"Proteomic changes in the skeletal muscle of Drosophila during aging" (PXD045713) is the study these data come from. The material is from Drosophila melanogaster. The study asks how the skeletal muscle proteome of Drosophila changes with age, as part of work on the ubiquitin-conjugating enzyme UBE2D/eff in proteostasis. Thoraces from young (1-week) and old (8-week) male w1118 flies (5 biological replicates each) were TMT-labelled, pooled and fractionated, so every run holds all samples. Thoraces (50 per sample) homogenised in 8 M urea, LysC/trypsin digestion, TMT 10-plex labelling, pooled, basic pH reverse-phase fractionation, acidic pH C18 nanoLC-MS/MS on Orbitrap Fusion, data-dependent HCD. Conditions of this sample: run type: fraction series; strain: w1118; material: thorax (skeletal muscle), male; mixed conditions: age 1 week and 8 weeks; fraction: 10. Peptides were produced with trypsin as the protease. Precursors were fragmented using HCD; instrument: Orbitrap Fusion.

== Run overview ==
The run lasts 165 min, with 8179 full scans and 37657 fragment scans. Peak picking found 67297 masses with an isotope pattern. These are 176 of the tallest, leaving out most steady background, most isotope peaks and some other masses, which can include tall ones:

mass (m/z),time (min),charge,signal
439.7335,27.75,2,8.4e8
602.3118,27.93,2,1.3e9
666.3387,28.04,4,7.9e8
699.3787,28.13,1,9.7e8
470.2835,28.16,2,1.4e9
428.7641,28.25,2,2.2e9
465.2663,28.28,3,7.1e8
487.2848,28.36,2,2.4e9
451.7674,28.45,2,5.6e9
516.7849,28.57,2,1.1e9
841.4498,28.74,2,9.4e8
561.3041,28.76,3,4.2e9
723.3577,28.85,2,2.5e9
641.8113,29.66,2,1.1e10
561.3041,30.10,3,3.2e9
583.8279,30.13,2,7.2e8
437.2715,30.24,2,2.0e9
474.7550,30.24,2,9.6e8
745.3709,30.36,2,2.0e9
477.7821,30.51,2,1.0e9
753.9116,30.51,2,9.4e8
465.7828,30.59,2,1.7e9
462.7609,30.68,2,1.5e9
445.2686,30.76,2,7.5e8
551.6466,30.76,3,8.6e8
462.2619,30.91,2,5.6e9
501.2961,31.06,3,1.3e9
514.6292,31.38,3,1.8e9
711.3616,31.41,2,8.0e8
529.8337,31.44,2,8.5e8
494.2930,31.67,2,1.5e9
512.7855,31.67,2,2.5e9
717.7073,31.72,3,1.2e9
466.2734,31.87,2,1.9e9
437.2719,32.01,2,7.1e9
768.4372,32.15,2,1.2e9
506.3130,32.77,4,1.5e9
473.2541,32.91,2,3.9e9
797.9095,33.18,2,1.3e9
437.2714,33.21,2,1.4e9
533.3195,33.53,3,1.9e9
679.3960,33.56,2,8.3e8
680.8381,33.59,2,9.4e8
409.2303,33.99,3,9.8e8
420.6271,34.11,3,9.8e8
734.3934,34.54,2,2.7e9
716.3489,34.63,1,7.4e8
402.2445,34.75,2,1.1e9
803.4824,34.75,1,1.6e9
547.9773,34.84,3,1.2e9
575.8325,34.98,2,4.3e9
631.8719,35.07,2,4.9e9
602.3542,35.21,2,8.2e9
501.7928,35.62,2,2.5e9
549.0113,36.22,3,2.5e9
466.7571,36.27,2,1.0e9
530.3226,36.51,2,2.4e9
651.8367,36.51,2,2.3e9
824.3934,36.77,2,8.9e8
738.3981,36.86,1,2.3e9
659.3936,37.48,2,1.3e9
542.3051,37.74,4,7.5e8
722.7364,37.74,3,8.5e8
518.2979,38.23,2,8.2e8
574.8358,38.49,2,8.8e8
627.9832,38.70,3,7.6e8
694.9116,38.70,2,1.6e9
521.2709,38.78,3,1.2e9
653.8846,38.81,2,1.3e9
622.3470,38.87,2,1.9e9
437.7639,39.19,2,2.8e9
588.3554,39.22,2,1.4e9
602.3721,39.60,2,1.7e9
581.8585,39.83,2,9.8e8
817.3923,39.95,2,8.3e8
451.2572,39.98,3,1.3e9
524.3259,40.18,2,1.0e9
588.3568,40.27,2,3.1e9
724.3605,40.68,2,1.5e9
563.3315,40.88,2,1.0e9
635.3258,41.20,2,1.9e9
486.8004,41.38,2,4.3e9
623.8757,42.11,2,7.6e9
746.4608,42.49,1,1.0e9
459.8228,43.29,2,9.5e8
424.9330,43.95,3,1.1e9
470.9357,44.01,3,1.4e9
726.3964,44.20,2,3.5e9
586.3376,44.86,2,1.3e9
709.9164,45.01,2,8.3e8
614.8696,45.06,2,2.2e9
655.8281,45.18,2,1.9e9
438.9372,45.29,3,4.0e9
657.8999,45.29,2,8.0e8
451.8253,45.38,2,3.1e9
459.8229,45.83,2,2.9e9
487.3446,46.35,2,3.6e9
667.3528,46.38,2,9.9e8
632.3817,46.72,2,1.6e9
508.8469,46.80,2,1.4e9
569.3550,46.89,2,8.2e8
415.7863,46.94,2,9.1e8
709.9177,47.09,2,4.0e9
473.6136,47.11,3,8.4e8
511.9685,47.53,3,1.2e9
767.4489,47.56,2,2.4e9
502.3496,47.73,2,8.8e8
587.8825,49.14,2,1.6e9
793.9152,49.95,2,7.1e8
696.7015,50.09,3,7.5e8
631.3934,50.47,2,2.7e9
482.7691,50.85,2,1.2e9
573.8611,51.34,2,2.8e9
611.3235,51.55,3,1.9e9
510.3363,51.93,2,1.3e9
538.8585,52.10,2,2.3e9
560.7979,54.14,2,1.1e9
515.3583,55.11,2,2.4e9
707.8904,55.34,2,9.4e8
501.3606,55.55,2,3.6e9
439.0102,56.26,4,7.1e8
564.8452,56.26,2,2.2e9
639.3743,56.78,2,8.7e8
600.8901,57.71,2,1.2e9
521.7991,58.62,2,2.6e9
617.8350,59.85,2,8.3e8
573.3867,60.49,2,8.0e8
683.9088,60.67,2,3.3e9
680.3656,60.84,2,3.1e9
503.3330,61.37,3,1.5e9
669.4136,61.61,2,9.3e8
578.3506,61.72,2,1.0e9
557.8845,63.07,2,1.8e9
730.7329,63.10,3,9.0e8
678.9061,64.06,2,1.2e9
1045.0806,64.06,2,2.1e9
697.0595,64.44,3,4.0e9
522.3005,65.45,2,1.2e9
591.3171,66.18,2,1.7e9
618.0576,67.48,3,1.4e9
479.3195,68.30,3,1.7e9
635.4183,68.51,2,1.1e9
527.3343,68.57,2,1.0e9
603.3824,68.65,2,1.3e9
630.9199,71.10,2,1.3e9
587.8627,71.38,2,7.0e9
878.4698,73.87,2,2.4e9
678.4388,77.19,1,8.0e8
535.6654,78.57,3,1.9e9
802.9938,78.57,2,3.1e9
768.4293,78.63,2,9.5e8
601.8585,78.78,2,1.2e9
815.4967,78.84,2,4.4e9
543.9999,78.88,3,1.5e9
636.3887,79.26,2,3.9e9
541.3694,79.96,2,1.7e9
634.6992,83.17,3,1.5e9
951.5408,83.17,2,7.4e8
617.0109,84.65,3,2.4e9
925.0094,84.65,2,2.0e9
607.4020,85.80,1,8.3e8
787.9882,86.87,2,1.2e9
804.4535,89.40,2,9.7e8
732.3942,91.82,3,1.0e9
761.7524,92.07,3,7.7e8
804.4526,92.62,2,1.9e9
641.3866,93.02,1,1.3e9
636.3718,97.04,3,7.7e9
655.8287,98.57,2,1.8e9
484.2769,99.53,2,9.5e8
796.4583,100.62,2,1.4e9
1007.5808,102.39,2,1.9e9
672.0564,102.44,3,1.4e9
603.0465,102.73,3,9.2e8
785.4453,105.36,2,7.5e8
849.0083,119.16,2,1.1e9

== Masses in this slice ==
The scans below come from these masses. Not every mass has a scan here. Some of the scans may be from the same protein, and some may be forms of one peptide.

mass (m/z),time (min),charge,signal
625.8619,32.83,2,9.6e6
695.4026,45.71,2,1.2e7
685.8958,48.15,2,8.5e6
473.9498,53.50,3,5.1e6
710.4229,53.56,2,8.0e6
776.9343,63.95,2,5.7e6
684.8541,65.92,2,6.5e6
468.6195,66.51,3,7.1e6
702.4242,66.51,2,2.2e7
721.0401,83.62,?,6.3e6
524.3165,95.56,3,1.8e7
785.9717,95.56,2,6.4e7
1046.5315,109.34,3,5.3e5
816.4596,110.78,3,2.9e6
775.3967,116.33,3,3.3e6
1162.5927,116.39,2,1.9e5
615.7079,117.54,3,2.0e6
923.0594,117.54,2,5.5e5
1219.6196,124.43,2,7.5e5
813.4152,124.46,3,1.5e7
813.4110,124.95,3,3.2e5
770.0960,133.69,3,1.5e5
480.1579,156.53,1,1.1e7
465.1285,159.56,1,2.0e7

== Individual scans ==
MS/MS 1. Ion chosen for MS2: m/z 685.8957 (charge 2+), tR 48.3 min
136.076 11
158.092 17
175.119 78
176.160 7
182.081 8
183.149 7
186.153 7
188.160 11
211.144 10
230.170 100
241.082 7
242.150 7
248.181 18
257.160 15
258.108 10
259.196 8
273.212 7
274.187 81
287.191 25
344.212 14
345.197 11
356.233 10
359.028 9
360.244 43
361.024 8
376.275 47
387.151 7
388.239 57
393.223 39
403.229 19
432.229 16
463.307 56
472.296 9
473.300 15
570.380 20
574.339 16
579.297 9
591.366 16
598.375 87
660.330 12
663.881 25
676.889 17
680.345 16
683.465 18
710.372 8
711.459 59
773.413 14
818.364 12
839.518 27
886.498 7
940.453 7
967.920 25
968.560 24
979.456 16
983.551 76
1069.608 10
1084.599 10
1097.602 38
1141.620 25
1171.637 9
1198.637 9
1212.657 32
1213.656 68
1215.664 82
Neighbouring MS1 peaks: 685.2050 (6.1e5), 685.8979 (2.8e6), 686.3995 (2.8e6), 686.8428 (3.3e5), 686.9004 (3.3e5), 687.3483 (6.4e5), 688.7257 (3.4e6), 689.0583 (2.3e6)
Marked peaks: 175.119 is y1, 274.187 is y2, 403.229 is y3, 660.330 is y5, 773.413 is y6, 886.498 is y7, 983.551 is y8, 1084.599 is y9, 287.191 is b1, 388.239 is b2, 598.375 is b4, 711.459 is b5, 839.518 is b6, 968.560 is b7, 1097.602 is b8, 158.092 is y1-NH3, 257.160 is y2-NH3, 259.196 is a1, 360.244 is a2, 570.380 is a4, 683.465 is a5, 1069.608 is a8, 676.889 is prec-H2O++, 183.149 is internal PL-CO, 211.144 is internal PL, 242.150 is internal IQ, 258.108 is internal QE, 387.151 is internal QEE, 710.372 is internal PLIQEE, 230.170 is tag ion
Putative IDs:
#1 [+229.1629]-GTPLIQEEVR, probability 99%
Source protein: Protein purity of essence (poe, Q9VLT5)
Likely co-fragmented peptide: [+229.1629]-SDFTPSDFAR [z=2] - 393.223 is y3, 432.229 is b2, 579.297 is b3, 680.345 is b4, 940.453 is y8, 979.456 is b7

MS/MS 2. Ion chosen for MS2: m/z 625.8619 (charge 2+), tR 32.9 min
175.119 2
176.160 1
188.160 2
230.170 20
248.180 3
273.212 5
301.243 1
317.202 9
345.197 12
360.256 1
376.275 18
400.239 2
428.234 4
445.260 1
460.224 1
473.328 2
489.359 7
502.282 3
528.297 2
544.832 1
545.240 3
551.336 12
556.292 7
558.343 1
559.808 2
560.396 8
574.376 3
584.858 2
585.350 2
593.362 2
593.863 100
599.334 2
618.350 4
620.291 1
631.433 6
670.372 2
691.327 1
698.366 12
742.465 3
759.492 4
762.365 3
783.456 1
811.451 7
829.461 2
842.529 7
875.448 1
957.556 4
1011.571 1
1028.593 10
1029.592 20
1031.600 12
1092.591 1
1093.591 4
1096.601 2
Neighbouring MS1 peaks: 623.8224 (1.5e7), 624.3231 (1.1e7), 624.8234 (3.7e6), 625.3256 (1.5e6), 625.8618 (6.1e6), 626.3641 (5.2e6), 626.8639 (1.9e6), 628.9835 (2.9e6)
Marked peaks: 376.275 is y1, 489.359 is y2, 560.396 is y3, 631.433 is y4, 759.492 is y5, 345.197 is b1, 620.291 is b3, 691.327 is b4, 762.365 is b5, 875.448 is b6, 742.465 is y5-NH3, 842.529 is y6-CH4SO, 428.234 is b2-CH4SO, 556.292 is b3-CH4SO, 698.366 is b5-CH4SO, 811.451 is b6-CH4SO, 317.202 is a1, 593.863 is prec-CH4SO++, 230.170 is tag ion
Putative IDs:
#1 [+229.1629]-DM[+15.9949]QAAIK[+229.1629], probability 99%
Source protein: Phosphoenolpyruvate carboxykinase [GTP] (Pepck2, Q7JXB5)

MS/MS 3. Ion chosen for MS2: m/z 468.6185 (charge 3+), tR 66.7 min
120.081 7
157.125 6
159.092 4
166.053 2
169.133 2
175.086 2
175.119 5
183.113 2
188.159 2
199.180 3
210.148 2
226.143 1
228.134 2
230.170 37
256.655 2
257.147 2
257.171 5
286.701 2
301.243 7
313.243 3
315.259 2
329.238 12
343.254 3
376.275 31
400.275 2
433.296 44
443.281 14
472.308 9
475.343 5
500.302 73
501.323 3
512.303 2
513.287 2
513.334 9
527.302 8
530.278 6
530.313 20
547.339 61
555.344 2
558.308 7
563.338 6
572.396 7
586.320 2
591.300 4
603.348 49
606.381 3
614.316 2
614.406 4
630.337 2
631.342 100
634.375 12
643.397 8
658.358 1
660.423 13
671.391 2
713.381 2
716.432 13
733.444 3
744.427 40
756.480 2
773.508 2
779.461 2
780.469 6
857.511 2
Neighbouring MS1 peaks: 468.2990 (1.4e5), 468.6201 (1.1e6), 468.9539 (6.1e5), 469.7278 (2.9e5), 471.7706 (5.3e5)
Marked peaks: 376.275 is y1, 433.296 is y2, 547.339 is y3, 660.423 is y4, 773.508 is y5, 329.238 is b1, 443.281 is b2, 500.302 is b3, 631.342 is b4, 744.427 is b5, 857.511 is b6, 530.313 is y3-NH3, 643.397 is y4-NH3, 756.480 is y5-NH3, 614.316 is b4-NH3, 301.243 is a1, 472.308 is a3, 603.348 is a4, 716.432 is a5, 228.134 is internal LN, 230.170 is tag ion
Putative IDs:
#1 [+229.1629]-VNGMLLNGK[+229.1629], probability 99%
Source protein: Polyadenylate-binding protein (pAbp, P21187)

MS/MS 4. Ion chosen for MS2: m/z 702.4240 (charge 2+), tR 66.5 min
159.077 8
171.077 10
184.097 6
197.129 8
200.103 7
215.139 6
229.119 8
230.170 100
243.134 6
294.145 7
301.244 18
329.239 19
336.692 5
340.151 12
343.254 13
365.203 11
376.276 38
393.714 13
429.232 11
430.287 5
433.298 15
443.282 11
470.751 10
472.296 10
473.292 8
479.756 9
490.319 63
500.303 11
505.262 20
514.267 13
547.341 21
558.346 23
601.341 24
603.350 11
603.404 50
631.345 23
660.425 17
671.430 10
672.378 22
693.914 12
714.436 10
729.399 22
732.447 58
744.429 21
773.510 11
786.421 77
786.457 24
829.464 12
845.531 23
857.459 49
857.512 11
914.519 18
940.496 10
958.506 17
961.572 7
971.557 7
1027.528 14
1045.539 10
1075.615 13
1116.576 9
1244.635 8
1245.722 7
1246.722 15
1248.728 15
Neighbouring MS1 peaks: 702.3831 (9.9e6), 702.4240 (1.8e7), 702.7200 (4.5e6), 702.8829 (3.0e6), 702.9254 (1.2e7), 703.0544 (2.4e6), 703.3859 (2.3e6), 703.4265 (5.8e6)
The same neutral mass as scan 3, at another charge and at about the same time. The peaks in common include scan 3's b4, b5, b6, y1, y2, y3, y4 and y5.
Marked peaks: 376.276 is y1, 433.298 is y2, 547.341 is y3, 660.425 is y4, 773.510 is y5, 961.572 is y7, 1075.615 is y8, 329.239 is b1, 443.282 is b2, 500.303 is b3, 631.345 is b4, 744.429 is b5, 857.512 is b6, 971.557 is b7, 301.244 is a1, 603.350 is a4, 693.914 is prec-NH3++, 230.170 is tag ion
Putative IDs:
#1 [+229.1629]-VNGMLLNGK[+229.1629], probability 99%
Source protein: Polyadenylate-binding protein (pAbp, P21187)

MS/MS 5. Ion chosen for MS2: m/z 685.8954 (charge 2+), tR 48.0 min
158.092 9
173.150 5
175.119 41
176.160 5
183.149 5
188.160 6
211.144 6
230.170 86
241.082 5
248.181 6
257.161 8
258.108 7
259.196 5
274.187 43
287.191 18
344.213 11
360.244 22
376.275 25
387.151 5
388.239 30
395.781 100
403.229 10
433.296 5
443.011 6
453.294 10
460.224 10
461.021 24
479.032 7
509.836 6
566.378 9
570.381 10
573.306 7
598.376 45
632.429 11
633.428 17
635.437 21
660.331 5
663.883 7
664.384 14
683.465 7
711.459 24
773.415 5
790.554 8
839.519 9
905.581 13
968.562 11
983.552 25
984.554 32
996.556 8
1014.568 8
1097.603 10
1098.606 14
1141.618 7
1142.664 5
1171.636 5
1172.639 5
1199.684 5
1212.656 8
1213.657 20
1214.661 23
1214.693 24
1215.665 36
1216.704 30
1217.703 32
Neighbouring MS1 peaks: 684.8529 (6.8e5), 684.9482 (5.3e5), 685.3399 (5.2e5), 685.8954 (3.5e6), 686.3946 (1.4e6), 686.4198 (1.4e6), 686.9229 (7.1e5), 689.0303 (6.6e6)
The same precursor as scan 1 and at about the same time. Shared peaks include scan 1's b7, b8, y1, y2, y3, y5, y6 and y8.
Marked peaks: 175.119 is y1, 274.187 is y2, 403.229 is y3, 660.331 is y5, 773.415 is y6, 983.552 is y8, 287.191 is b1, 388.239 is b2, 598.376 is b4, 711.459 is b5, 839.519 is b6, 968.562 is b7, 1097.603 is b8, 158.092 is y1-NH3, 257.161 is y2-NH3, 259.196 is a1, 360.244 is a2, 570.381 is a4, 683.465 is a5, 387.151 is internal QEE, 230.170 is tag ion
Putative IDs:
#1 [+229.1629]-GTPLIQEEVR, probability 99%
Source protein: Protein purity of essence (poe, Q9VLT5)

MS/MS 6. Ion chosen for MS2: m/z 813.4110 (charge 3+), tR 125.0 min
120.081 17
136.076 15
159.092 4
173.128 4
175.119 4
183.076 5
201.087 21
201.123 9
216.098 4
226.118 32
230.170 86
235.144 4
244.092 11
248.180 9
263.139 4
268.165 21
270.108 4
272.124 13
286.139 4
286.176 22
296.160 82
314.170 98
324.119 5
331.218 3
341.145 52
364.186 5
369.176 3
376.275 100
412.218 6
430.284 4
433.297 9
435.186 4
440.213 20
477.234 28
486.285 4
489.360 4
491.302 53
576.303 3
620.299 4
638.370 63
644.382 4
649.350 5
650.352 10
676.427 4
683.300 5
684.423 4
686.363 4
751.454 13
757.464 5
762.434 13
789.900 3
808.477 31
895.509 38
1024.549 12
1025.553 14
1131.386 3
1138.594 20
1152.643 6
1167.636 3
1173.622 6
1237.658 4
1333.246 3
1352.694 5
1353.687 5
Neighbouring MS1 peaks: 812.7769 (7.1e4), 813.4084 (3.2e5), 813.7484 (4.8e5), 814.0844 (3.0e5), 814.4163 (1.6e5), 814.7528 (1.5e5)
Marked peaks: 376.275 is y1, 491.302 is y2, 638.370 is y3, 751.454 is y4, 808.477 is y5, 895.509 is y6, 1024.549 is y7, 1138.594 is y8, 1237.658 is y9, 1352.694 is y10, 201.087 is b2, 314.170 is b3, 477.234 is b4, 576.303 is b5, 183.076 is b2-H2O, 296.160 is b3-H2O, 286.176 is a3, 173.128 is internal SL-CO, 201.123 is internal SL, 216.098 is internal QD-CO, 226.118 is internal PQ, 235.144 is internal YV-CO, 244.092 is internal QD, 263.139 is internal YV, 272.124 is internal VGD, 286.139 is internal GDL, 341.145 is internal PQD, 364.186 is internal SLY, 435.186 is internal YVGD, 440.213 is internal PQDV, 683.300 is internal PQDVNE, 120.081 is F immonium, 136.076 is Y immonium, 230.170 is tag ion, 1025.553 is y7 isotope, 1353.687 is y10 isotope
Putative IDs:
#1 [+42.0106]-ASLYVGDLPQDVNESGLFDK[+229.1629], probability 99%
Source protein: Polyadenylate-binding protein (pAbp, P21187)

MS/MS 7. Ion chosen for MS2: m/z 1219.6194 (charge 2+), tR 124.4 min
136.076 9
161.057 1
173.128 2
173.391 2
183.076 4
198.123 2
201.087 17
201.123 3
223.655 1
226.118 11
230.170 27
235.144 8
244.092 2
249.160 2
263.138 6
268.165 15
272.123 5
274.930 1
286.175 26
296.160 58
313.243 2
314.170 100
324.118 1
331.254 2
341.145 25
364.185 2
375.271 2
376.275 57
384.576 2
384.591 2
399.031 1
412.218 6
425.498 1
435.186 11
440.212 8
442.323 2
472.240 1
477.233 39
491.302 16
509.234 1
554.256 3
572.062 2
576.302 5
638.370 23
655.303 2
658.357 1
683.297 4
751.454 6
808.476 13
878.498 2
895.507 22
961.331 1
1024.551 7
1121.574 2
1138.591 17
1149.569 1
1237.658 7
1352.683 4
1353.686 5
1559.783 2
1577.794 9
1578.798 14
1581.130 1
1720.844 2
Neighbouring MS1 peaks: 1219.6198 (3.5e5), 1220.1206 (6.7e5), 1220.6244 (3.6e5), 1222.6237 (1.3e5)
Same neutral mass as scan 6, at another charge. Recurring here: scan 6's y3, y4, y5, y6, y7, y8, y9 and y10.
Marked peaks: 376.275 is y1, 491.302 is y2, 638.370 is y3, 751.454 is y4, 808.476 is y5, 895.507 is y6, 1024.551 is y7, 1138.591 is y8, 1237.658 is y9, 1352.683 is y10, 1577.794 is y12, 201.087 is b2, 314.170 is b3, 477.233 is b4, 576.302 is b5, 1121.574 is y8-NH3, 1559.783 is y12-H2O, 183.076 is b2-H2O, 296.160 is b3-H2O, 286.175 is a3, 173.128 is internal SL-CO, 198.123 is internal PQ-CO, 201.123 is internal SL, 226.118 is internal PQ, 235.144 is internal YV-CO, 244.092 is internal QD, 263.138 is internal YV, 272.123 is internal VGD, 341.145 is internal PQD, 364.185 is internal SLY, 435.186 is internal YVGD, 440.212 is internal PQDV, 554.256 is internal PQDVN, 683.297 is internal PQDVNE, 136.076 is Y immonium, 230.170 is tag ion, 1353.686 is y10 isotope, 1578.798 is y12 isotope
Putative IDs:
#1 [+42.0106]-ASLYVGDLPQDVNESGLFDK[+229.1629], probability 99%
Source protein: Polyadenylate-binding protein (pAbp, P21187)

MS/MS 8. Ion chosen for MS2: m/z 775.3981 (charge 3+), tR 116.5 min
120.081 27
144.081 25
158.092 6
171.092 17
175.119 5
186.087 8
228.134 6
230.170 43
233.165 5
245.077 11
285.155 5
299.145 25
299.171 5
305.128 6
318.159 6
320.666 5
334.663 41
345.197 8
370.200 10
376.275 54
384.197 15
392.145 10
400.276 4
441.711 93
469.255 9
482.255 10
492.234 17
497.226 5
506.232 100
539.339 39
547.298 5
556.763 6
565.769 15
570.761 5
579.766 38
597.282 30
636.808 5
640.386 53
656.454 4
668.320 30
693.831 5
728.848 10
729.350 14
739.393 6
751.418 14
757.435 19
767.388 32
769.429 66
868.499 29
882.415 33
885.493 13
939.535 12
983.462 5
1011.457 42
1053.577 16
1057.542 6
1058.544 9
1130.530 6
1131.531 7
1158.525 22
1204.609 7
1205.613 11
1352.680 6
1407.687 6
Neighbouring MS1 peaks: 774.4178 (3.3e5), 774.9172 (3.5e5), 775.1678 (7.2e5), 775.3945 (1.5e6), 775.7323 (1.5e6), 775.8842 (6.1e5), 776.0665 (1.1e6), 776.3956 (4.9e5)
Marked peaks: 376.275 is y1, 539.339 is y2, 640.386 is y3, 769.429 is y4, 868.499 is y5, 939.535 is y6, 1053.577 is y7, 345.197 is b1, 482.255 is b2, 597.282 is b3, 299.145 is b3++, 668.320 is b4, 334.663 is b4++, 767.388 is b5, 384.197 is b5++, 882.415 is b6, 441.711 is b6++, 1011.457 is b7, 506.232 is b7++, 1158.525 is b8, 579.766 is b8++, 728.848 is b11++, 751.418 is y4-H2O, 497.226 is b7-H2O++, 570.761 is b8-H2O++, 739.393 is a5, 983.462 is a7, 1130.530 is a8, 158.092 is internal NA-CO, 186.087 is internal NA, 228.134 is internal IN, 245.077 is internal DE, 285.155 is internal NAV, 299.171 is internal INA, 392.145 is internal DEF, 120.081 is F immonium, 230.170 is tag ion, 729.350 is b11++ isotope, 1131.531 is a8 isotope
Putative IDs:
#1 [+229.1629]-DHDAVDEFINAVETYK[+229.1629], probability 99%
Source protein: Activity-regulated cytoskeleton associated protein 2 (Arc2, Q7JV70)

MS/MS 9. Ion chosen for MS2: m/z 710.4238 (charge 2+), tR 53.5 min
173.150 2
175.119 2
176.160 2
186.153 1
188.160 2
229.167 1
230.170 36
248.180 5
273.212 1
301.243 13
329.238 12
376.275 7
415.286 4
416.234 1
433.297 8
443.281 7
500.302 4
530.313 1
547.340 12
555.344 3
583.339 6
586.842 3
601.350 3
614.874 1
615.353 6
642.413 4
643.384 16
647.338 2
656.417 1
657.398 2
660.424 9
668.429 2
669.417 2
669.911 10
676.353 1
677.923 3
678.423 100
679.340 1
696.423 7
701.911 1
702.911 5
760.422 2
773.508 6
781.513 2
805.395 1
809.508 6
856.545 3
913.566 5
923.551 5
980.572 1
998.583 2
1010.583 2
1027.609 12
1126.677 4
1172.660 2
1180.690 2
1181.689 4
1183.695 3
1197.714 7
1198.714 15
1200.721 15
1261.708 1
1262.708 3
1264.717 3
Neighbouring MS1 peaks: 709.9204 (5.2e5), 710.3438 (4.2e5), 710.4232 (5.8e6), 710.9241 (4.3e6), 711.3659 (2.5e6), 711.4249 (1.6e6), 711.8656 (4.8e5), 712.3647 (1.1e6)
Relative to scan 3, this peptide measures about 16.00 Da heavier. Shared peaks include scan 3's b1, b2, b3, y1, y2, y3, y4 and y5. Shifted by that mass: scan 3's b4 to 647.338, b5 to 760.422.
Marked peaks: 376.275 is y1, 433.297 is y2, 547.340 is y3, 660.424 is y4, 773.508 is y5, 329.238 is b1, 443.281 is b2, 500.302 is b3, 647.338 is b4, 760.422 is b5, 530.313 is y3-NH3, 642.413 is y4-H2O, 856.545 is y6-CH4SO, 913.566 is y7-CH4SO, 1027.609 is y8-CH4SO, 583.339 is b4-CH4SO, 696.423 is b5-CH4SO, 809.508 is b6-CH4SO, 923.551 is b7-CH4SO, 980.572 is b8-CH4SO, 301.243 is a1, 415.286 is a2, 678.423 is prec-CH4SO++, 701.911 is prec-NH3++, 230.170 is tag ion
Putative IDs:
#1 [+229.1629]-VNGM[+15.9949]LLNGK[+229.1629], probability 99%
Source protein: Polyadenylate-binding protein (pAbp, P21187)

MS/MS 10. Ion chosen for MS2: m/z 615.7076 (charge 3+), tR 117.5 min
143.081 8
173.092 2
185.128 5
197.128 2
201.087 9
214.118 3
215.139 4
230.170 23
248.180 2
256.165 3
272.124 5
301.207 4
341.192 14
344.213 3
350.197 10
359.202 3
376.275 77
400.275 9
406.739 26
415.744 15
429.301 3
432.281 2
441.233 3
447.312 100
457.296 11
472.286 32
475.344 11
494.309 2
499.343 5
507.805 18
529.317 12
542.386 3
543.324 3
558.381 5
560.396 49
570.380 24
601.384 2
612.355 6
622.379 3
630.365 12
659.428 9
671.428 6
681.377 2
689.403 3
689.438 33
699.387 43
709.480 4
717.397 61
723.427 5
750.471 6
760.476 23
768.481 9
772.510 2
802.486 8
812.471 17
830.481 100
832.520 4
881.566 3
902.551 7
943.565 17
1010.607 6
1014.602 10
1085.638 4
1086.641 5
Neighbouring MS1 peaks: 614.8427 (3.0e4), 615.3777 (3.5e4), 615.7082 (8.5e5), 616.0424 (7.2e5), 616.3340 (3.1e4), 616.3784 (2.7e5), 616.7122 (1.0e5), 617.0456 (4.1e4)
Marked peaks: 376.275 is y1, 447.312 is y2, 560.396 is y3, 689.438 is y4, 760.476 is y5, 902.551 is y7, 723.427 is y12++, 301.207 is b1, 400.275 is b2, 529.317 is b3, 630.365 is b4, 717.397 is b5, 830.481 is b6, 943.565 is b7, 1014.602 is b8, 1085.638 is b9, 429.301 is y2-H2O, 542.386 is y3-H2O, 671.428 is y4-H2O, 612.355 is b4-H2O, 699.387 is b5-H2O, 812.471 is b6-H2O, 689.403 is a5, 802.486 is a6, 143.081 is internal AA, 173.092 is internal AE-CO, 185.128 is internal LA, 201.087 is internal AE, 214.118 is internal AAA, 256.165 is internal LAA, 272.124 is internal AAE, 230.170 is tag ion, 1086.641 is b9 isotope
Putative IDs:
#1 [+229.1629]-AVETSLLAAAELAK[+229.1629], probability 99%
Source protein: Pyruvate dehydrogenase E1 component subunit beta, mitochondrial (Pdhb, Q7K5K3)
Likely co-fragmented peptide: [+229.1629]-NLIPTIEITM[+15.9949]VK[+229.1629] [z=3] - 457.296 is b2, 475.344 is y2, 570.380 is b3, 622.379 is y3, 768.481 is b5, 881.566 is b6, 1010.607 is b7

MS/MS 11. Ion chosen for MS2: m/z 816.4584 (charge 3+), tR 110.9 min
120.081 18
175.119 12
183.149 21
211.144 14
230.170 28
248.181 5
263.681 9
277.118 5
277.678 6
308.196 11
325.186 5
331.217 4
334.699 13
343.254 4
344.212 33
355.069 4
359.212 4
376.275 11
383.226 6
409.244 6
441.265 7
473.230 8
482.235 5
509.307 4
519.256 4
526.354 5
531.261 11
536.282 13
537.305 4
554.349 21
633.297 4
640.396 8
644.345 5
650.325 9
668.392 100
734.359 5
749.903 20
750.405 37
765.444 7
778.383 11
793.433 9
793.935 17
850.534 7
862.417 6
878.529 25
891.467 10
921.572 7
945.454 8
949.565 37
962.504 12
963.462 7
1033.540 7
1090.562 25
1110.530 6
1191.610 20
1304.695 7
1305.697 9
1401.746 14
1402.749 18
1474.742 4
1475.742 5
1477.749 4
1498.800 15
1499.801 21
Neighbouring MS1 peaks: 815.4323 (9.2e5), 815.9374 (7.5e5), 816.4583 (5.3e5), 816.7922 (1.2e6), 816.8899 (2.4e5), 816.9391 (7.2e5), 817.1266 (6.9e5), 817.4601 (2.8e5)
Marked peaks: 175.119 is y1, 536.282 is y4, 650.325 is y5, 778.383 is y6, 891.467 is y7, 962.504 is y8, 1033.540 is y9, 1090.562 is y10, 1191.610 is y11, 1304.695 is y12, 1401.746 is y13, 1498.800 is y14, 749.903 is y14++, 344.212 is b1, 441.265 is b2, 554.349 is b3, 668.392 is b4, 765.444 is b5, 878.529 is b6, 949.565 is b7, 519.256 is y4-NH3, 633.297 is y5-NH3, 526.354 is a3, 640.396 is a4, 850.534 is a6, 921.572 is a7, 183.149 is internal PL-CO, 211.144 is internal PL, 308.196 is internal PPL, 325.186 is internal PLN, 409.244 is internal PPLT, 537.305 is internal PPLTGA, 230.170 is tag ion, 1305.697 is y12 isotope, 1402.749 is y13 isotope, 1499.801 is y14 isotope
Putative IDs:
#1 [+229.1629]-NPLNPLAPPLTGAALQNPYTR, probability 99%
Source protein: Cuticular protein 47Ee (Cpr47Ee, A1Z8H6)

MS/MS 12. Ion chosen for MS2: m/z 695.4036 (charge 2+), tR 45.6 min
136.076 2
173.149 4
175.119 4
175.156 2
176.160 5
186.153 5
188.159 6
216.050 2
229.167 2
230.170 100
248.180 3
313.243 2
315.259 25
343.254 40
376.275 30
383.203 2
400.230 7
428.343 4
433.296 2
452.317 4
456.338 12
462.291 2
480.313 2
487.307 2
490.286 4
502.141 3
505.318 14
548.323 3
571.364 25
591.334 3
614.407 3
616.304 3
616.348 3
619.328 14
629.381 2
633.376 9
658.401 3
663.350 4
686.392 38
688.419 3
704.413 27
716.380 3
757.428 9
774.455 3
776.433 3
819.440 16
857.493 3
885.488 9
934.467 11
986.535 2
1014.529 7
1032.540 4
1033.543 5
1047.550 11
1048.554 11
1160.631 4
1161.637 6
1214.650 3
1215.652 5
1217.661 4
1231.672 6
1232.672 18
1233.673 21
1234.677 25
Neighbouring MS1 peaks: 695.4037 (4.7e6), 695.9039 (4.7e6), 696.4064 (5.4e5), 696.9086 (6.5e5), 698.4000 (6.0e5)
Marked peaks: 376.275 is y1, 505.318 is y2, 633.376 is y3, 704.413 is y4, 819.440 is y5, 934.467 is y6, 1047.550 is y7, 343.254 is b1, 456.338 is b2, 571.364 is b3, 686.392 is b4, 757.428 is b5, 885.488 is b6, 1014.529 is b7, 487.307 is y2-H2O, 616.348 is y3-NH3, 315.259 is a1, 428.343 is a2, 857.493 is a6, 986.535 is a7, 230.170 is tag ion, 1048.554 is y7 isotope
Putative IDs:
#1 [+229.1629]-LIDDAQEK[+229.1629], probability 99%
Source protein: Protein purity of essence (poe, Q9VLT5)

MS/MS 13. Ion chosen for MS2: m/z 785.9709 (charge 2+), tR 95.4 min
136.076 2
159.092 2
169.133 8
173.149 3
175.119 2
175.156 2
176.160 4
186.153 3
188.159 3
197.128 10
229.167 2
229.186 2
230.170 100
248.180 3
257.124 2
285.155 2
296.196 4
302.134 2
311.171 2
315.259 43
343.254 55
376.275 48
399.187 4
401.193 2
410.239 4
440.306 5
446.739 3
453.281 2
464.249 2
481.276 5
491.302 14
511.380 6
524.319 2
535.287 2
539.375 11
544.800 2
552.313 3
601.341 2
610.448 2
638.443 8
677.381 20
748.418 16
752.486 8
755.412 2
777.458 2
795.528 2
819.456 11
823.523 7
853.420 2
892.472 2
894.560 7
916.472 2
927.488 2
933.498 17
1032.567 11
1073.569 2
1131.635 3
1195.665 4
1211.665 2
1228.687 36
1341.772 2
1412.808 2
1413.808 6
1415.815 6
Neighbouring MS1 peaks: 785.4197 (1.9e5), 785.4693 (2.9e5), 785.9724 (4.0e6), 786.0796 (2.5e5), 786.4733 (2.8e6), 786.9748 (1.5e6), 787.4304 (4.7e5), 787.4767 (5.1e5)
Marked peaks: 376.275 is y1, 491.302 is y2, 677.381 is y3, 748.418 is y4, 819.456 is y5, 933.498 is y6, 1032.567 is y7, 1131.635 is y8, 1228.687 is y9, 343.254 is b1, 440.306 is b2, 539.375 is b3, 638.443 is b4, 752.486 is b5, 823.523 is b6, 894.560 is b7, 1195.665 is b9, 916.472 is y6-NH3, 1211.665 is y9-NH3, 315.259 is a1, 511.380 is a3, 610.448 is a4, 795.528 is a6, 777.458 is prec-NH3++, 169.133 is internal PV-CO, 197.128 is internal PV, 257.124 is internal NAA, 285.155 is internal VNA, 296.196 is internal PVV, 410.239 is internal PVVN, 481.276 is internal PVVNA, 552.313 is internal PVVNAA, 159.092 is W immonium, 230.170 is tag ion
Putative IDs:
#1 [+229.1629]-LPVVNAAWDK[+229.1629], probability 99%
Source protein: Lipid storage droplet-2, isoform E (Lsd-2, X2JKC1)

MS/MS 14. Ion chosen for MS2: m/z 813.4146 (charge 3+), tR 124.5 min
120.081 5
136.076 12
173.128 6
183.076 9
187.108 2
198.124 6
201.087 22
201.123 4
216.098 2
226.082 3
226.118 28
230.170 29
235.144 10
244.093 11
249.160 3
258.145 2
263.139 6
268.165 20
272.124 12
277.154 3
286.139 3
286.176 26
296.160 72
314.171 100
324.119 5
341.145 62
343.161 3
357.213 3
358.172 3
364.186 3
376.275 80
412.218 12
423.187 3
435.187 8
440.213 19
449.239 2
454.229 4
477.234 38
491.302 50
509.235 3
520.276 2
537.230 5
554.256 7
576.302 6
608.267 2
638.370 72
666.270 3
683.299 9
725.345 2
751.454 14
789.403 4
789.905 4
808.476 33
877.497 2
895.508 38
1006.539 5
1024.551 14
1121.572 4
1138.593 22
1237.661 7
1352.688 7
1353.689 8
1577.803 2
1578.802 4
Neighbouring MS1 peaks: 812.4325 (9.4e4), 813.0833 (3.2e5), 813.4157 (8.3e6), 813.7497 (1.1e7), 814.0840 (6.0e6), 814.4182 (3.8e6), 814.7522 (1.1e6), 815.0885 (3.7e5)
Same neutral mass as scan 7, at another charge and at about the same time. Recurring here: that scan's y4, y5, y6, y7, y8, y9, y10 and y12.
Marked peaks: 376.275 is y1, 491.302 is y2, 638.370 is y3, 751.454 is y4, 808.476 is y5, 895.508 is y6, 1024.551 is y7, 1138.593 is y8, 1237.661 is y9, 1352.688 is y10, 1577.803 is y12, 789.403 is y12++, 201.087 is b2, 314.171 is b3, 477.234 is b4, 576.302 is b5, 877.497 is y6-H2O, 1006.539 is y7-H2O, 1121.572 is y8-NH3, 183.076 is b2-H2O, 296.160 is b3-H2O, 286.176 is a3, 449.239 is a4, 173.128 is internal SL-CO, 198.124 is internal PQ-CO, 201.123 is internal SL, 216.098 is internal QD-CO, 226.118 is internal PQ, 235.144 is internal YV-CO, 244.093 is internal QD, 249.160 is internal LY-CO, 258.145 is internal SGL, 263.139 is internal YV, 272.124 is internal VGD, 277.154 is internal LY, 286.139 is internal GDL, 341.145 is internal PQD, 343.161 is internal QDV, 364.186 is internal SLY, 435.187 is internal YVGD, 440.213 is internal PQDV, 454.229 is internal DLPQ, 554.256 is internal PQDVN, 683.299 is internal PQDVNE, 120.081 is F immonium, 136.076 is Y immonium, 230.170 is tag ion, 789.905 is y12++ isotope, 1353.689 is y10 isotope, 1578.802 is y12 isotope
Putative IDs:
#1 [+42.0106]-ASLYVGDLPQDVNESGLFDK[+229.1629], probability 99%
Source protein: Polyadenylate-binding protein (pAbp, P21187)

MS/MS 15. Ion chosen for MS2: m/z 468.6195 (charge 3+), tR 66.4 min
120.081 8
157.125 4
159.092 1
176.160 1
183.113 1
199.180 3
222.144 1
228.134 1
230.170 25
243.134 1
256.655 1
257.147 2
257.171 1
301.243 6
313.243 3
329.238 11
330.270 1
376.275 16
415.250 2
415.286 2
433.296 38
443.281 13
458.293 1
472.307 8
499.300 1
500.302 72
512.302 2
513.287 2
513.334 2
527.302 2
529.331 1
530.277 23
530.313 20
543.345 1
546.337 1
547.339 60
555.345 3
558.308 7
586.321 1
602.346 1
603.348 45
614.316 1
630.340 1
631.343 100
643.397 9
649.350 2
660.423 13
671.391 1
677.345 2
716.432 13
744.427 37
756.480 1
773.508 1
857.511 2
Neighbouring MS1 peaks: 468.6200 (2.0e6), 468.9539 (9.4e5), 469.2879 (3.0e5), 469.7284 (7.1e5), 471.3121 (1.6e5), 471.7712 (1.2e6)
The same precursor as scan 3 and at about the same time. Shared peaks include scan 3's b4, b5, b6, y1, y2, y3, y4 and y5.
Marked peaks: 376.275 is y1, 433.296 is y2, 547.339 is y3, 660.423 is y4, 773.508 is y5, 329.238 is b1, 443.281 is b2, 500.302 is b3, 631.343 is b4, 744.427 is b5, 857.511 is b6, 529.331 is y3-H2O, 530.313 is y3-NH3, 643.397 is y4-NH3, 756.480 is y5-NH3, 614.316 is b4-NH3, 301.243 is a1, 415.286 is a2, 472.307 is a3, 603.348 is a4, 716.432 is a5, 228.134 is internal LN, 230.170 is tag ion
Putative IDs:
#1 [+229.1629]-VNGMLLNGK[+229.1629], probability 99%
Source protein: Polyadenylate-binding protein (pAbp, P21187)

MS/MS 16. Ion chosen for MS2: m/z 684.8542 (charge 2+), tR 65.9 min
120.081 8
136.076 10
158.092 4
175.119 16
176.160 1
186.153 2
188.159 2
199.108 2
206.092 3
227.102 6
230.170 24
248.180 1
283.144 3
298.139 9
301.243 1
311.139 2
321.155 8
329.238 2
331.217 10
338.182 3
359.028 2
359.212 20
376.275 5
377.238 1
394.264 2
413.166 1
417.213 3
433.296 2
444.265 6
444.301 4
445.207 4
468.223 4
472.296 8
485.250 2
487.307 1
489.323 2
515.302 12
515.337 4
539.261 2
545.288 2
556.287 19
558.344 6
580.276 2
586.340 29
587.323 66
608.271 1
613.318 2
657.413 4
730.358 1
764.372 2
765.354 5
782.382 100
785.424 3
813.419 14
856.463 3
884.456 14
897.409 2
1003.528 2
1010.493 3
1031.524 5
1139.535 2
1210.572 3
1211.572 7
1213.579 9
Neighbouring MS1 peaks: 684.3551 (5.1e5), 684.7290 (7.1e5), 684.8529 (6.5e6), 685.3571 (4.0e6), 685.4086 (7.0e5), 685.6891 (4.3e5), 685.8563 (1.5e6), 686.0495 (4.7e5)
Marked peaks: 175.119 is y1, 338.182 is y2, 485.250 is y3, 556.287 is y4, 782.382 is y6, 897.409 is y7, 1010.493 is y8, 359.212 is b1, 472.296 is b2, 587.323 is b3, 813.419 is b5, 884.456 is b6, 1031.524 is b7, 158.092 is y1-NH3, 321.155 is y2-NH3, 468.223 is y3-NH3, 539.261 is y4-NH3, 764.372 is y6-H2O, 765.354 is y6-NH3, 331.217 is a1, 444.301 is a2, 785.424 is a5, 856.463 is a6, 1003.528 is a7, 199.108 is internal PE-CO, 227.102 is internal PE, 283.144 is internal FY-CO, 298.139 is internal PEA, 311.139 is internal FY, 413.166 is internal DPEA, 445.207 is internal PEAF, 608.271 is internal PEAFY, 120.081 is F immonium, 136.076 is Y immonium, 230.170 is tag ion
Putative IDs:
#1 [+229.1629]-EIDPEAFYR, probability 99%
Source protein: Protein purity of essence (poe, Q9VLT5)

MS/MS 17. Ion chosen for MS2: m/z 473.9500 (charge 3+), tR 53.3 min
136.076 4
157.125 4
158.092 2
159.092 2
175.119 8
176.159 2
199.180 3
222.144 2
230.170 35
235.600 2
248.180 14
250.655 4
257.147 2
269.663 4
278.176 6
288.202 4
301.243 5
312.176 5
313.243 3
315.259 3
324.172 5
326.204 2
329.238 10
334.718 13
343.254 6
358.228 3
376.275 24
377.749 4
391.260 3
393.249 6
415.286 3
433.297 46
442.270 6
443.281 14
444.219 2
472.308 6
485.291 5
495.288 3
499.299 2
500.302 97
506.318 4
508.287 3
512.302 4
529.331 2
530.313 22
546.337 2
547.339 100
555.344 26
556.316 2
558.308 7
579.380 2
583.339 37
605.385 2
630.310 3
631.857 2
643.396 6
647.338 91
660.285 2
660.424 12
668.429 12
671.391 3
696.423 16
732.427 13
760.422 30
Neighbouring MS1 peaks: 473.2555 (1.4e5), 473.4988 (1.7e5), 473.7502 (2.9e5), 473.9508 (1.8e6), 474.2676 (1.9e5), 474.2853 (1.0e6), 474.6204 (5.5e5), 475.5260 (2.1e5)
Same neutral mass as scan 9, at another charge and at about the same time. The peaks in common include that scan's b2, b3, b4, b5, y1, y2, y3 and y4.
Marked peaks: 376.275 is y1, 433.297 is y2, 547.339 is y3, 660.424 is y4, 329.238 is b1, 443.281 is b2, 500.302 is b3, 647.338 is b4, 760.422 is b5, 529.331 is y3-H2O, 530.313 is y3-NH3, 643.396 is y4-NH3, 583.339 is b4-CH4SO, 630.310 is b4-NH3, 696.423 is b5-CH4SO, 301.243 is a1, 415.286 is a2, 472.308 is a3, 732.427 is a5, 230.170 is tag ion
Putative IDs:
#1 [+229.1629]-VNGM[+15.9949]LLNGK[+229.1629], probability 99%
Source protein: Polyadenylate-binding protein (pAbp, P21187)

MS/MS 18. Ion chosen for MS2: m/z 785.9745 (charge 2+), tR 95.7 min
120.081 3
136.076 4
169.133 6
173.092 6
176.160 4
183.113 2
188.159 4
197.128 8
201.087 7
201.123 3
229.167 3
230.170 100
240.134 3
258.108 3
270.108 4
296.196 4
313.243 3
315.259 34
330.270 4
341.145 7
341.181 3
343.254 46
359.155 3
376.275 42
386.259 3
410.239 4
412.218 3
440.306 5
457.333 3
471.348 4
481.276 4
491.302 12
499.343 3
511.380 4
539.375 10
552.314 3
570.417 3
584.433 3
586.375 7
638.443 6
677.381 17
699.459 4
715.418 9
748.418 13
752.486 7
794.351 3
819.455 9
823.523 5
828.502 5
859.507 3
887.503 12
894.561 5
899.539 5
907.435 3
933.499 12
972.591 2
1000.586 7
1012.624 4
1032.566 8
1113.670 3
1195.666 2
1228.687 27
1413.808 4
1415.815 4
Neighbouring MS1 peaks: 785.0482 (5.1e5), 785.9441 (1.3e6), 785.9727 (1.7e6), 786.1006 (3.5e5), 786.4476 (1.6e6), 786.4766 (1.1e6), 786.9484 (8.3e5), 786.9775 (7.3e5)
Same precursor as scan 13 and at about the same time. The peaks in common include scan 13's y1, y2, y3, y4, y5, y6, y7 and y9.
Marked peaks: 376.275 is y1, 491.302 is y2, 677.381 is y3, 748.418 is y4, 819.455 is y5, 933.499 is y6, 1032.566 is y7, 1228.687 is y9, 343.254 is b1, 440.306 is b2, 539.375 is b3, 638.443 is b4, 752.486 is b5, 823.523 is b6, 894.561 is b7, 1195.666 is b9, 315.259 is a1, 511.380 is a3, 169.133 is internal PV-CO, 197.128 is internal PV, 296.196 is internal PVV, 410.239 is internal PVVN, 481.276 is internal PVVNA, 552.314 is internal PVVNAA, 230.170 is tag ion
Putative IDs:
#1 [+229.1629]-LPVVNAAWDK[+229.1629], probability 99%
Source protein: Lipid storage droplet-2, isoform E (Lsd-2, X2JKC1)

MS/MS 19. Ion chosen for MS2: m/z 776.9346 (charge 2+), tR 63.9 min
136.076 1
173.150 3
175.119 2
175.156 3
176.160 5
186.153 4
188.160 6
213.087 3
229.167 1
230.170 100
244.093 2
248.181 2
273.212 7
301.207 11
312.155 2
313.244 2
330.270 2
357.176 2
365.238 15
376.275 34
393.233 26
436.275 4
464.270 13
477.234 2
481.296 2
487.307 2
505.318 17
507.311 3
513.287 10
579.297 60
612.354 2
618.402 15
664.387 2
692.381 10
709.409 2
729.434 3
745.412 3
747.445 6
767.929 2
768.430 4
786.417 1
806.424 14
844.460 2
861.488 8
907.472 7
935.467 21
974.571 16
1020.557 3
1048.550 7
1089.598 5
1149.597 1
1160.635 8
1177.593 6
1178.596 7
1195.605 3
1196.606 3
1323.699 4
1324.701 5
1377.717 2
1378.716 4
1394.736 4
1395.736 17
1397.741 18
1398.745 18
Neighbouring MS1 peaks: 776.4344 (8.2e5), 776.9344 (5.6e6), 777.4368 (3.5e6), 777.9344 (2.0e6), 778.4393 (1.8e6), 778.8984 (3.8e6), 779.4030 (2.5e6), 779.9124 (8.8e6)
Marked peaks: 376.275 is y1, 505.318 is y2, 618.402 is y3, 747.445 is y4, 861.488 is y5, 974.571 is y6, 1089.598 is y7, 1160.635 is y8, 393.233 is b1, 464.270 is b2, 579.297 is b3, 692.381 is b4, 806.424 is b5, 935.467 is b6, 1048.550 is b7, 1177.593 is b8, 487.307 is y2-H2O, 729.434 is y4-H2O, 844.460 is y5-NH3, 365.238 is a1, 436.275 is a2, 664.387 is a4, 907.472 is a6, 1020.557 is a7, 1149.597 is a8, 767.929 is prec-H2O++, 244.093 is internal NE, 357.176 is internal LNE, 136.076 is Y immonium, 230.170 is tag ion, 1178.596 is b8 isotope
Putative IDs:
#1 [+229.1629]-YADLNELEK[+229.1629], probability 99%
Source protein: ATP-dependent helicase brm (brm, P25439)

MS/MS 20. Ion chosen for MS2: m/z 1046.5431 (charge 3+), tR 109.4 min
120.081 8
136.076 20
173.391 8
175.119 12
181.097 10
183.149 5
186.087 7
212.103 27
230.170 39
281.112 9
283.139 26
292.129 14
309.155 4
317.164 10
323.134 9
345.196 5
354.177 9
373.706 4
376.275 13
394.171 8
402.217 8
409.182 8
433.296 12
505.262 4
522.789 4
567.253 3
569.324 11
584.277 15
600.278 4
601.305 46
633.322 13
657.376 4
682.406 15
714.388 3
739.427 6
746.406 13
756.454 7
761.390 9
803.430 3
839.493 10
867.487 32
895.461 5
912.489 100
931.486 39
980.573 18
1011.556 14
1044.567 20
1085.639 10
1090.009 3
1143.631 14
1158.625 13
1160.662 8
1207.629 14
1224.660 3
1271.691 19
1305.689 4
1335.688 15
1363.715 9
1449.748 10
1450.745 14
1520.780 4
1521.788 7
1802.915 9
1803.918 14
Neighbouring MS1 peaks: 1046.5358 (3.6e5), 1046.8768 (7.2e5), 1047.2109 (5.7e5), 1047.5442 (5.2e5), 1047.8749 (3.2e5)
Marked peaks: 175.119 is y1, 601.305 is y5, 714.388 is y6, 912.489 is y8, 1011.556 is y9, 1158.625 is y10, 1305.689 is y11, 1449.748 is y13, 1520.780 is y14, 1802.915 is y17, 505.262 is b2, 633.322 is b3, 746.406 is b4, 803.430 is b5, 931.486 is b6, 1044.567 is b7, 1207.629 is b8, 1335.688 is b9, 584.277 is y5-NH3, 895.461 is y8-NH3, 569.324 is b3-CH4SO, 682.406 is b4-CH4SO, 739.427 is b5-CH4SO, 867.487 is b6-CH4SO, 980.573 is b7-CH4SO, 1143.631 is b8-CH4SO, 1271.691 is b9-CH4SO, 186.087 is internal GQ, 212.103 is internal PN, 283.139 is internal PNA, 292.129 is internal YQ, 354.177 is internal PNAA, 120.081 is F immonium, 136.076 is Y immonium, 230.170 is tag ion, 1450.745 is y13 isotope, 1521.788 is y14 isotope, 1803.918 is y17 isotope
Putative IDs:
#1 [+229.1629]-M[+15.9949]QQLGQIYQPNAASGFFVPTLPSNQR, probability 99%
Source protein: Polyadenylate-binding protein (pAbp, P21187)

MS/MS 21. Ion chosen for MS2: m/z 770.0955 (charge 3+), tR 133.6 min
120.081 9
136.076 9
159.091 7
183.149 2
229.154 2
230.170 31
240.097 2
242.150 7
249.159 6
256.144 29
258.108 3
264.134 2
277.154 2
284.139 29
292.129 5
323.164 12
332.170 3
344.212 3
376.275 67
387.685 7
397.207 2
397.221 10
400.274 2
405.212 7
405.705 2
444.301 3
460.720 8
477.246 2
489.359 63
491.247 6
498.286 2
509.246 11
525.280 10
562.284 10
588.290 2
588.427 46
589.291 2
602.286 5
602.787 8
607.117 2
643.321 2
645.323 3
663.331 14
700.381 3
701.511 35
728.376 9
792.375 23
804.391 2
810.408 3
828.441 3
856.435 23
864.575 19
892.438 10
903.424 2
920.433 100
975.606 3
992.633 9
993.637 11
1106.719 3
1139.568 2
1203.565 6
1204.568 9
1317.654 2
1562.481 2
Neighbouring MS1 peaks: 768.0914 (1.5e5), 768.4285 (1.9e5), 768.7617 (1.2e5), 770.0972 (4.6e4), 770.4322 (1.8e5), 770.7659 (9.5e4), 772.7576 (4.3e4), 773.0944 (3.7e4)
Marked peaks: 376.275 is y1, 489.359 is y2, 588.427 is y3, 701.511 is y4, 864.575 is y5, 992.633 is y6, 344.212 is b1, 491.247 is b2, 562.284 is b3, 663.331 is b4, 792.375 is b5, 920.433 is b6, 1203.565 is b8, 975.606 is y6-NH3, 498.286 is b3-CH4SO, 645.323 is b4-H2O, 728.376 is b5-CH4SO, 856.435 is b6-CH4SO, 1139.568 is b8-CH4SO, 892.438 is a6, 240.097 is internal EQ-H2O, 242.150 is internal LQ, 249.159 is internal YL-CO, 256.144 is internal PW-CO, 258.108 is internal EQ, 264.134 is internal QY-CO, 277.154 is internal YL, 284.139 is internal PW, 292.129 is internal QY, 397.221 is internal PWL, 405.212 is internal LQY, 525.280 is internal QPWL, 136.076 is Y immonium, 159.091 is W immonium, 230.170 is tag ion, 993.637 is y6 isotope, 1204.568 is b8 isotope
Putative IDs:
#1 [+229.1629]-NM[+15.9949]ATEQPWLQYLVLK[+229.1629], probability 99%
Source protein: Protein purity of essence (poe, Q9VLT5)

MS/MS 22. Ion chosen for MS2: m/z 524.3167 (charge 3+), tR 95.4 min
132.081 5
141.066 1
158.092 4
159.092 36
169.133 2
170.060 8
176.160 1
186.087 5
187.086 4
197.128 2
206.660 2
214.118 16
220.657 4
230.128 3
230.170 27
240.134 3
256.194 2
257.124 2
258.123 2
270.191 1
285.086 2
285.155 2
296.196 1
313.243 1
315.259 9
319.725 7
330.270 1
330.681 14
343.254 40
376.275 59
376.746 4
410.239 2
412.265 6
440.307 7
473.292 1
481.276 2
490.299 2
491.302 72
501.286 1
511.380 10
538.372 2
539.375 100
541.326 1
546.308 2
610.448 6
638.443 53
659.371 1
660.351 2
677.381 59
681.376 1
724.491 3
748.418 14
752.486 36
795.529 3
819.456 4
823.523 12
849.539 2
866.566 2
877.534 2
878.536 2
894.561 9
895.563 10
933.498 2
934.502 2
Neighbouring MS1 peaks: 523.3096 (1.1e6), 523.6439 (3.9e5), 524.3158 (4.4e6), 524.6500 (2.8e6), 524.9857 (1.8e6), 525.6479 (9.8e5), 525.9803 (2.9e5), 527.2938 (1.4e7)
Same neutral mass as scan 13, at another charge and at about the same time. The peaks in common include scan 13's b6, b7, y1, y2, y3, y4, y5 and y6.
Marked peaks: 376.275 is y1, 491.302 is y2, 677.381 is y3, 748.418 is y4, 819.456 is y5, 933.498 is y6, 343.254 is b1, 440.307 is b2, 539.375 is b3, 638.443 is b4, 752.486 is b5, 823.523 is b6, 894.561 is b7, 473.292 is y2-H2O, 659.371 is y3-H2O, 660.351 is y3-NH3, 330.681 is y3-NH3++, 877.534 is b7-NH3, 315.259 is a1, 511.380 is a3, 610.448 is a4, 724.491 is a5, 795.529 is a6, 866.566 is a7, 158.092 is internal NA-CO, 169.133 is internal PV-CO, 186.087 is internal NA, 197.128 is internal PV, 214.118 is internal VN, 230.128 is internal AW-CO, 257.124 is internal NAA, 258.123 is internal AW, 285.155 is internal VNA, 296.196 is internal PVV, 410.239 is internal PVVN, 481.276 is internal PVVNA, 159.092 is W immonium, 230.170 is tag ion, 878.536 is b7-NH3 isotope, 895.563 is b7 isotope, 934.502 is y6 isotope
Putative IDs:
#1 [+229.1629]-LPVVNAAWDK[+229.1629], probability 99%
Source protein: Lipid storage droplet-2, isoform E (Lsd-2, X2JKC1)

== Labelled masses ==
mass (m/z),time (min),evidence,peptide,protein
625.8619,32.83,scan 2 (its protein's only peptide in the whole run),[+229.1629]-DM[+15.9949]QAAIK[+229.1629],Pepck2 (rests on one peptide)
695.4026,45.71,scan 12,[+229.1629]-LIDDAQEK[+229.1629],poe
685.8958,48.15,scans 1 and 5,[+229.1629]-GTPLIQEEVR,poe
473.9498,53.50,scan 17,[+229.1629]-VNGM[+15.9949]LLNGK[+229.1629],pAbp
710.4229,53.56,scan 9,[+229.1629]-VNGM[+15.9949]LLNGK[+229.1629],pAbp
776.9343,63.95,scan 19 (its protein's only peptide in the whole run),[+229.1629]-YADLNELEK[+229.1629],brm (rests on one peptide)
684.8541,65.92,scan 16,[+229.1629]-EIDPEAFYR,poe
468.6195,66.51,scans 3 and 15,[+229.1629]-VNGMLLNGK[+229.1629],pAbp
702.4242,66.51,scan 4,[+229.1629]-VNGMLLNGK[+229.1629],pAbp
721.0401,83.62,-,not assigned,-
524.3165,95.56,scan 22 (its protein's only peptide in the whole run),[+229.1629]-LPVVNAAWDK[+229.1629],Lsd-2 (rests on one peptide)
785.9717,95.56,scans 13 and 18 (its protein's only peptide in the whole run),[+229.1629]-LPVVNAAWDK[+229.1629],Lsd-2 (rests on one peptide)
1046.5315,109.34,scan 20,[+229.1629]-M[+15.9949]QQLGQIYQPNAASGFFVPTLPSNQR,pAbp
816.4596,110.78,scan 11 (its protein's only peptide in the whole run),[+229.1629]-NPLNPLAPPLTGAALQNPYTR,Cpr47Ee (rests on one peptide)
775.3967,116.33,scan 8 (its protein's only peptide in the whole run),[+229.1629]-DHDAVDEFINAVETYK[+229.1629],Arc2 (rests on one peptide)
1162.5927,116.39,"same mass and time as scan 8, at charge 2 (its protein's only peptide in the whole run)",[+229.1629]-DHDAVDEFINAVETYK[+229.1629],Arc2 (rests on one peptide)
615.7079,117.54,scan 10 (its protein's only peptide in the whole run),[+229.1629]-AVETSLLAAAELAK[+229.1629],Pdhb (rests on one peptide)
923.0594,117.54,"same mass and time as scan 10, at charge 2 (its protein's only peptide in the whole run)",[+229.1629]-AVETSLLAAAELAK[+229.1629],Pdhb (rests on one peptide)
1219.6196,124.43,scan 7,[+42.0106]-ASLYVGDLPQDVNESGLFDK[+229.1629],pAbp
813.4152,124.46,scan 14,[+42.0106]-ASLYVGDLPQDVNESGLFDK[+229.1629],pAbp
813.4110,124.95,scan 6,[+42.0106]-ASLYVGDLPQDVNESGLFDK[+229.1629],pAbp
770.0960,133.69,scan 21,[+229.1629]-NM[+15.9949]ATEQPWLQYLVLK[+229.1629],poe
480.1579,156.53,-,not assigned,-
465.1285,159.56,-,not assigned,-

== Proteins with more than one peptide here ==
- Scans 1, 5, 12, 16 and 21: 4 peptides of Protein purity of essence (poe, Q9VLT5). These scans cover residues 2717-2725, 4033-4042, 4315-4329 and 4409-4416 of its 5322 residues.
- Scans 3, 4, 6, 7, 9, 14, 15, 17 and 20: 3 peptides of Polyadenylate-binding protein (pAbp, P21187). These scans cover residues 2-21, 150-158 and 385-410 of its 634 residues.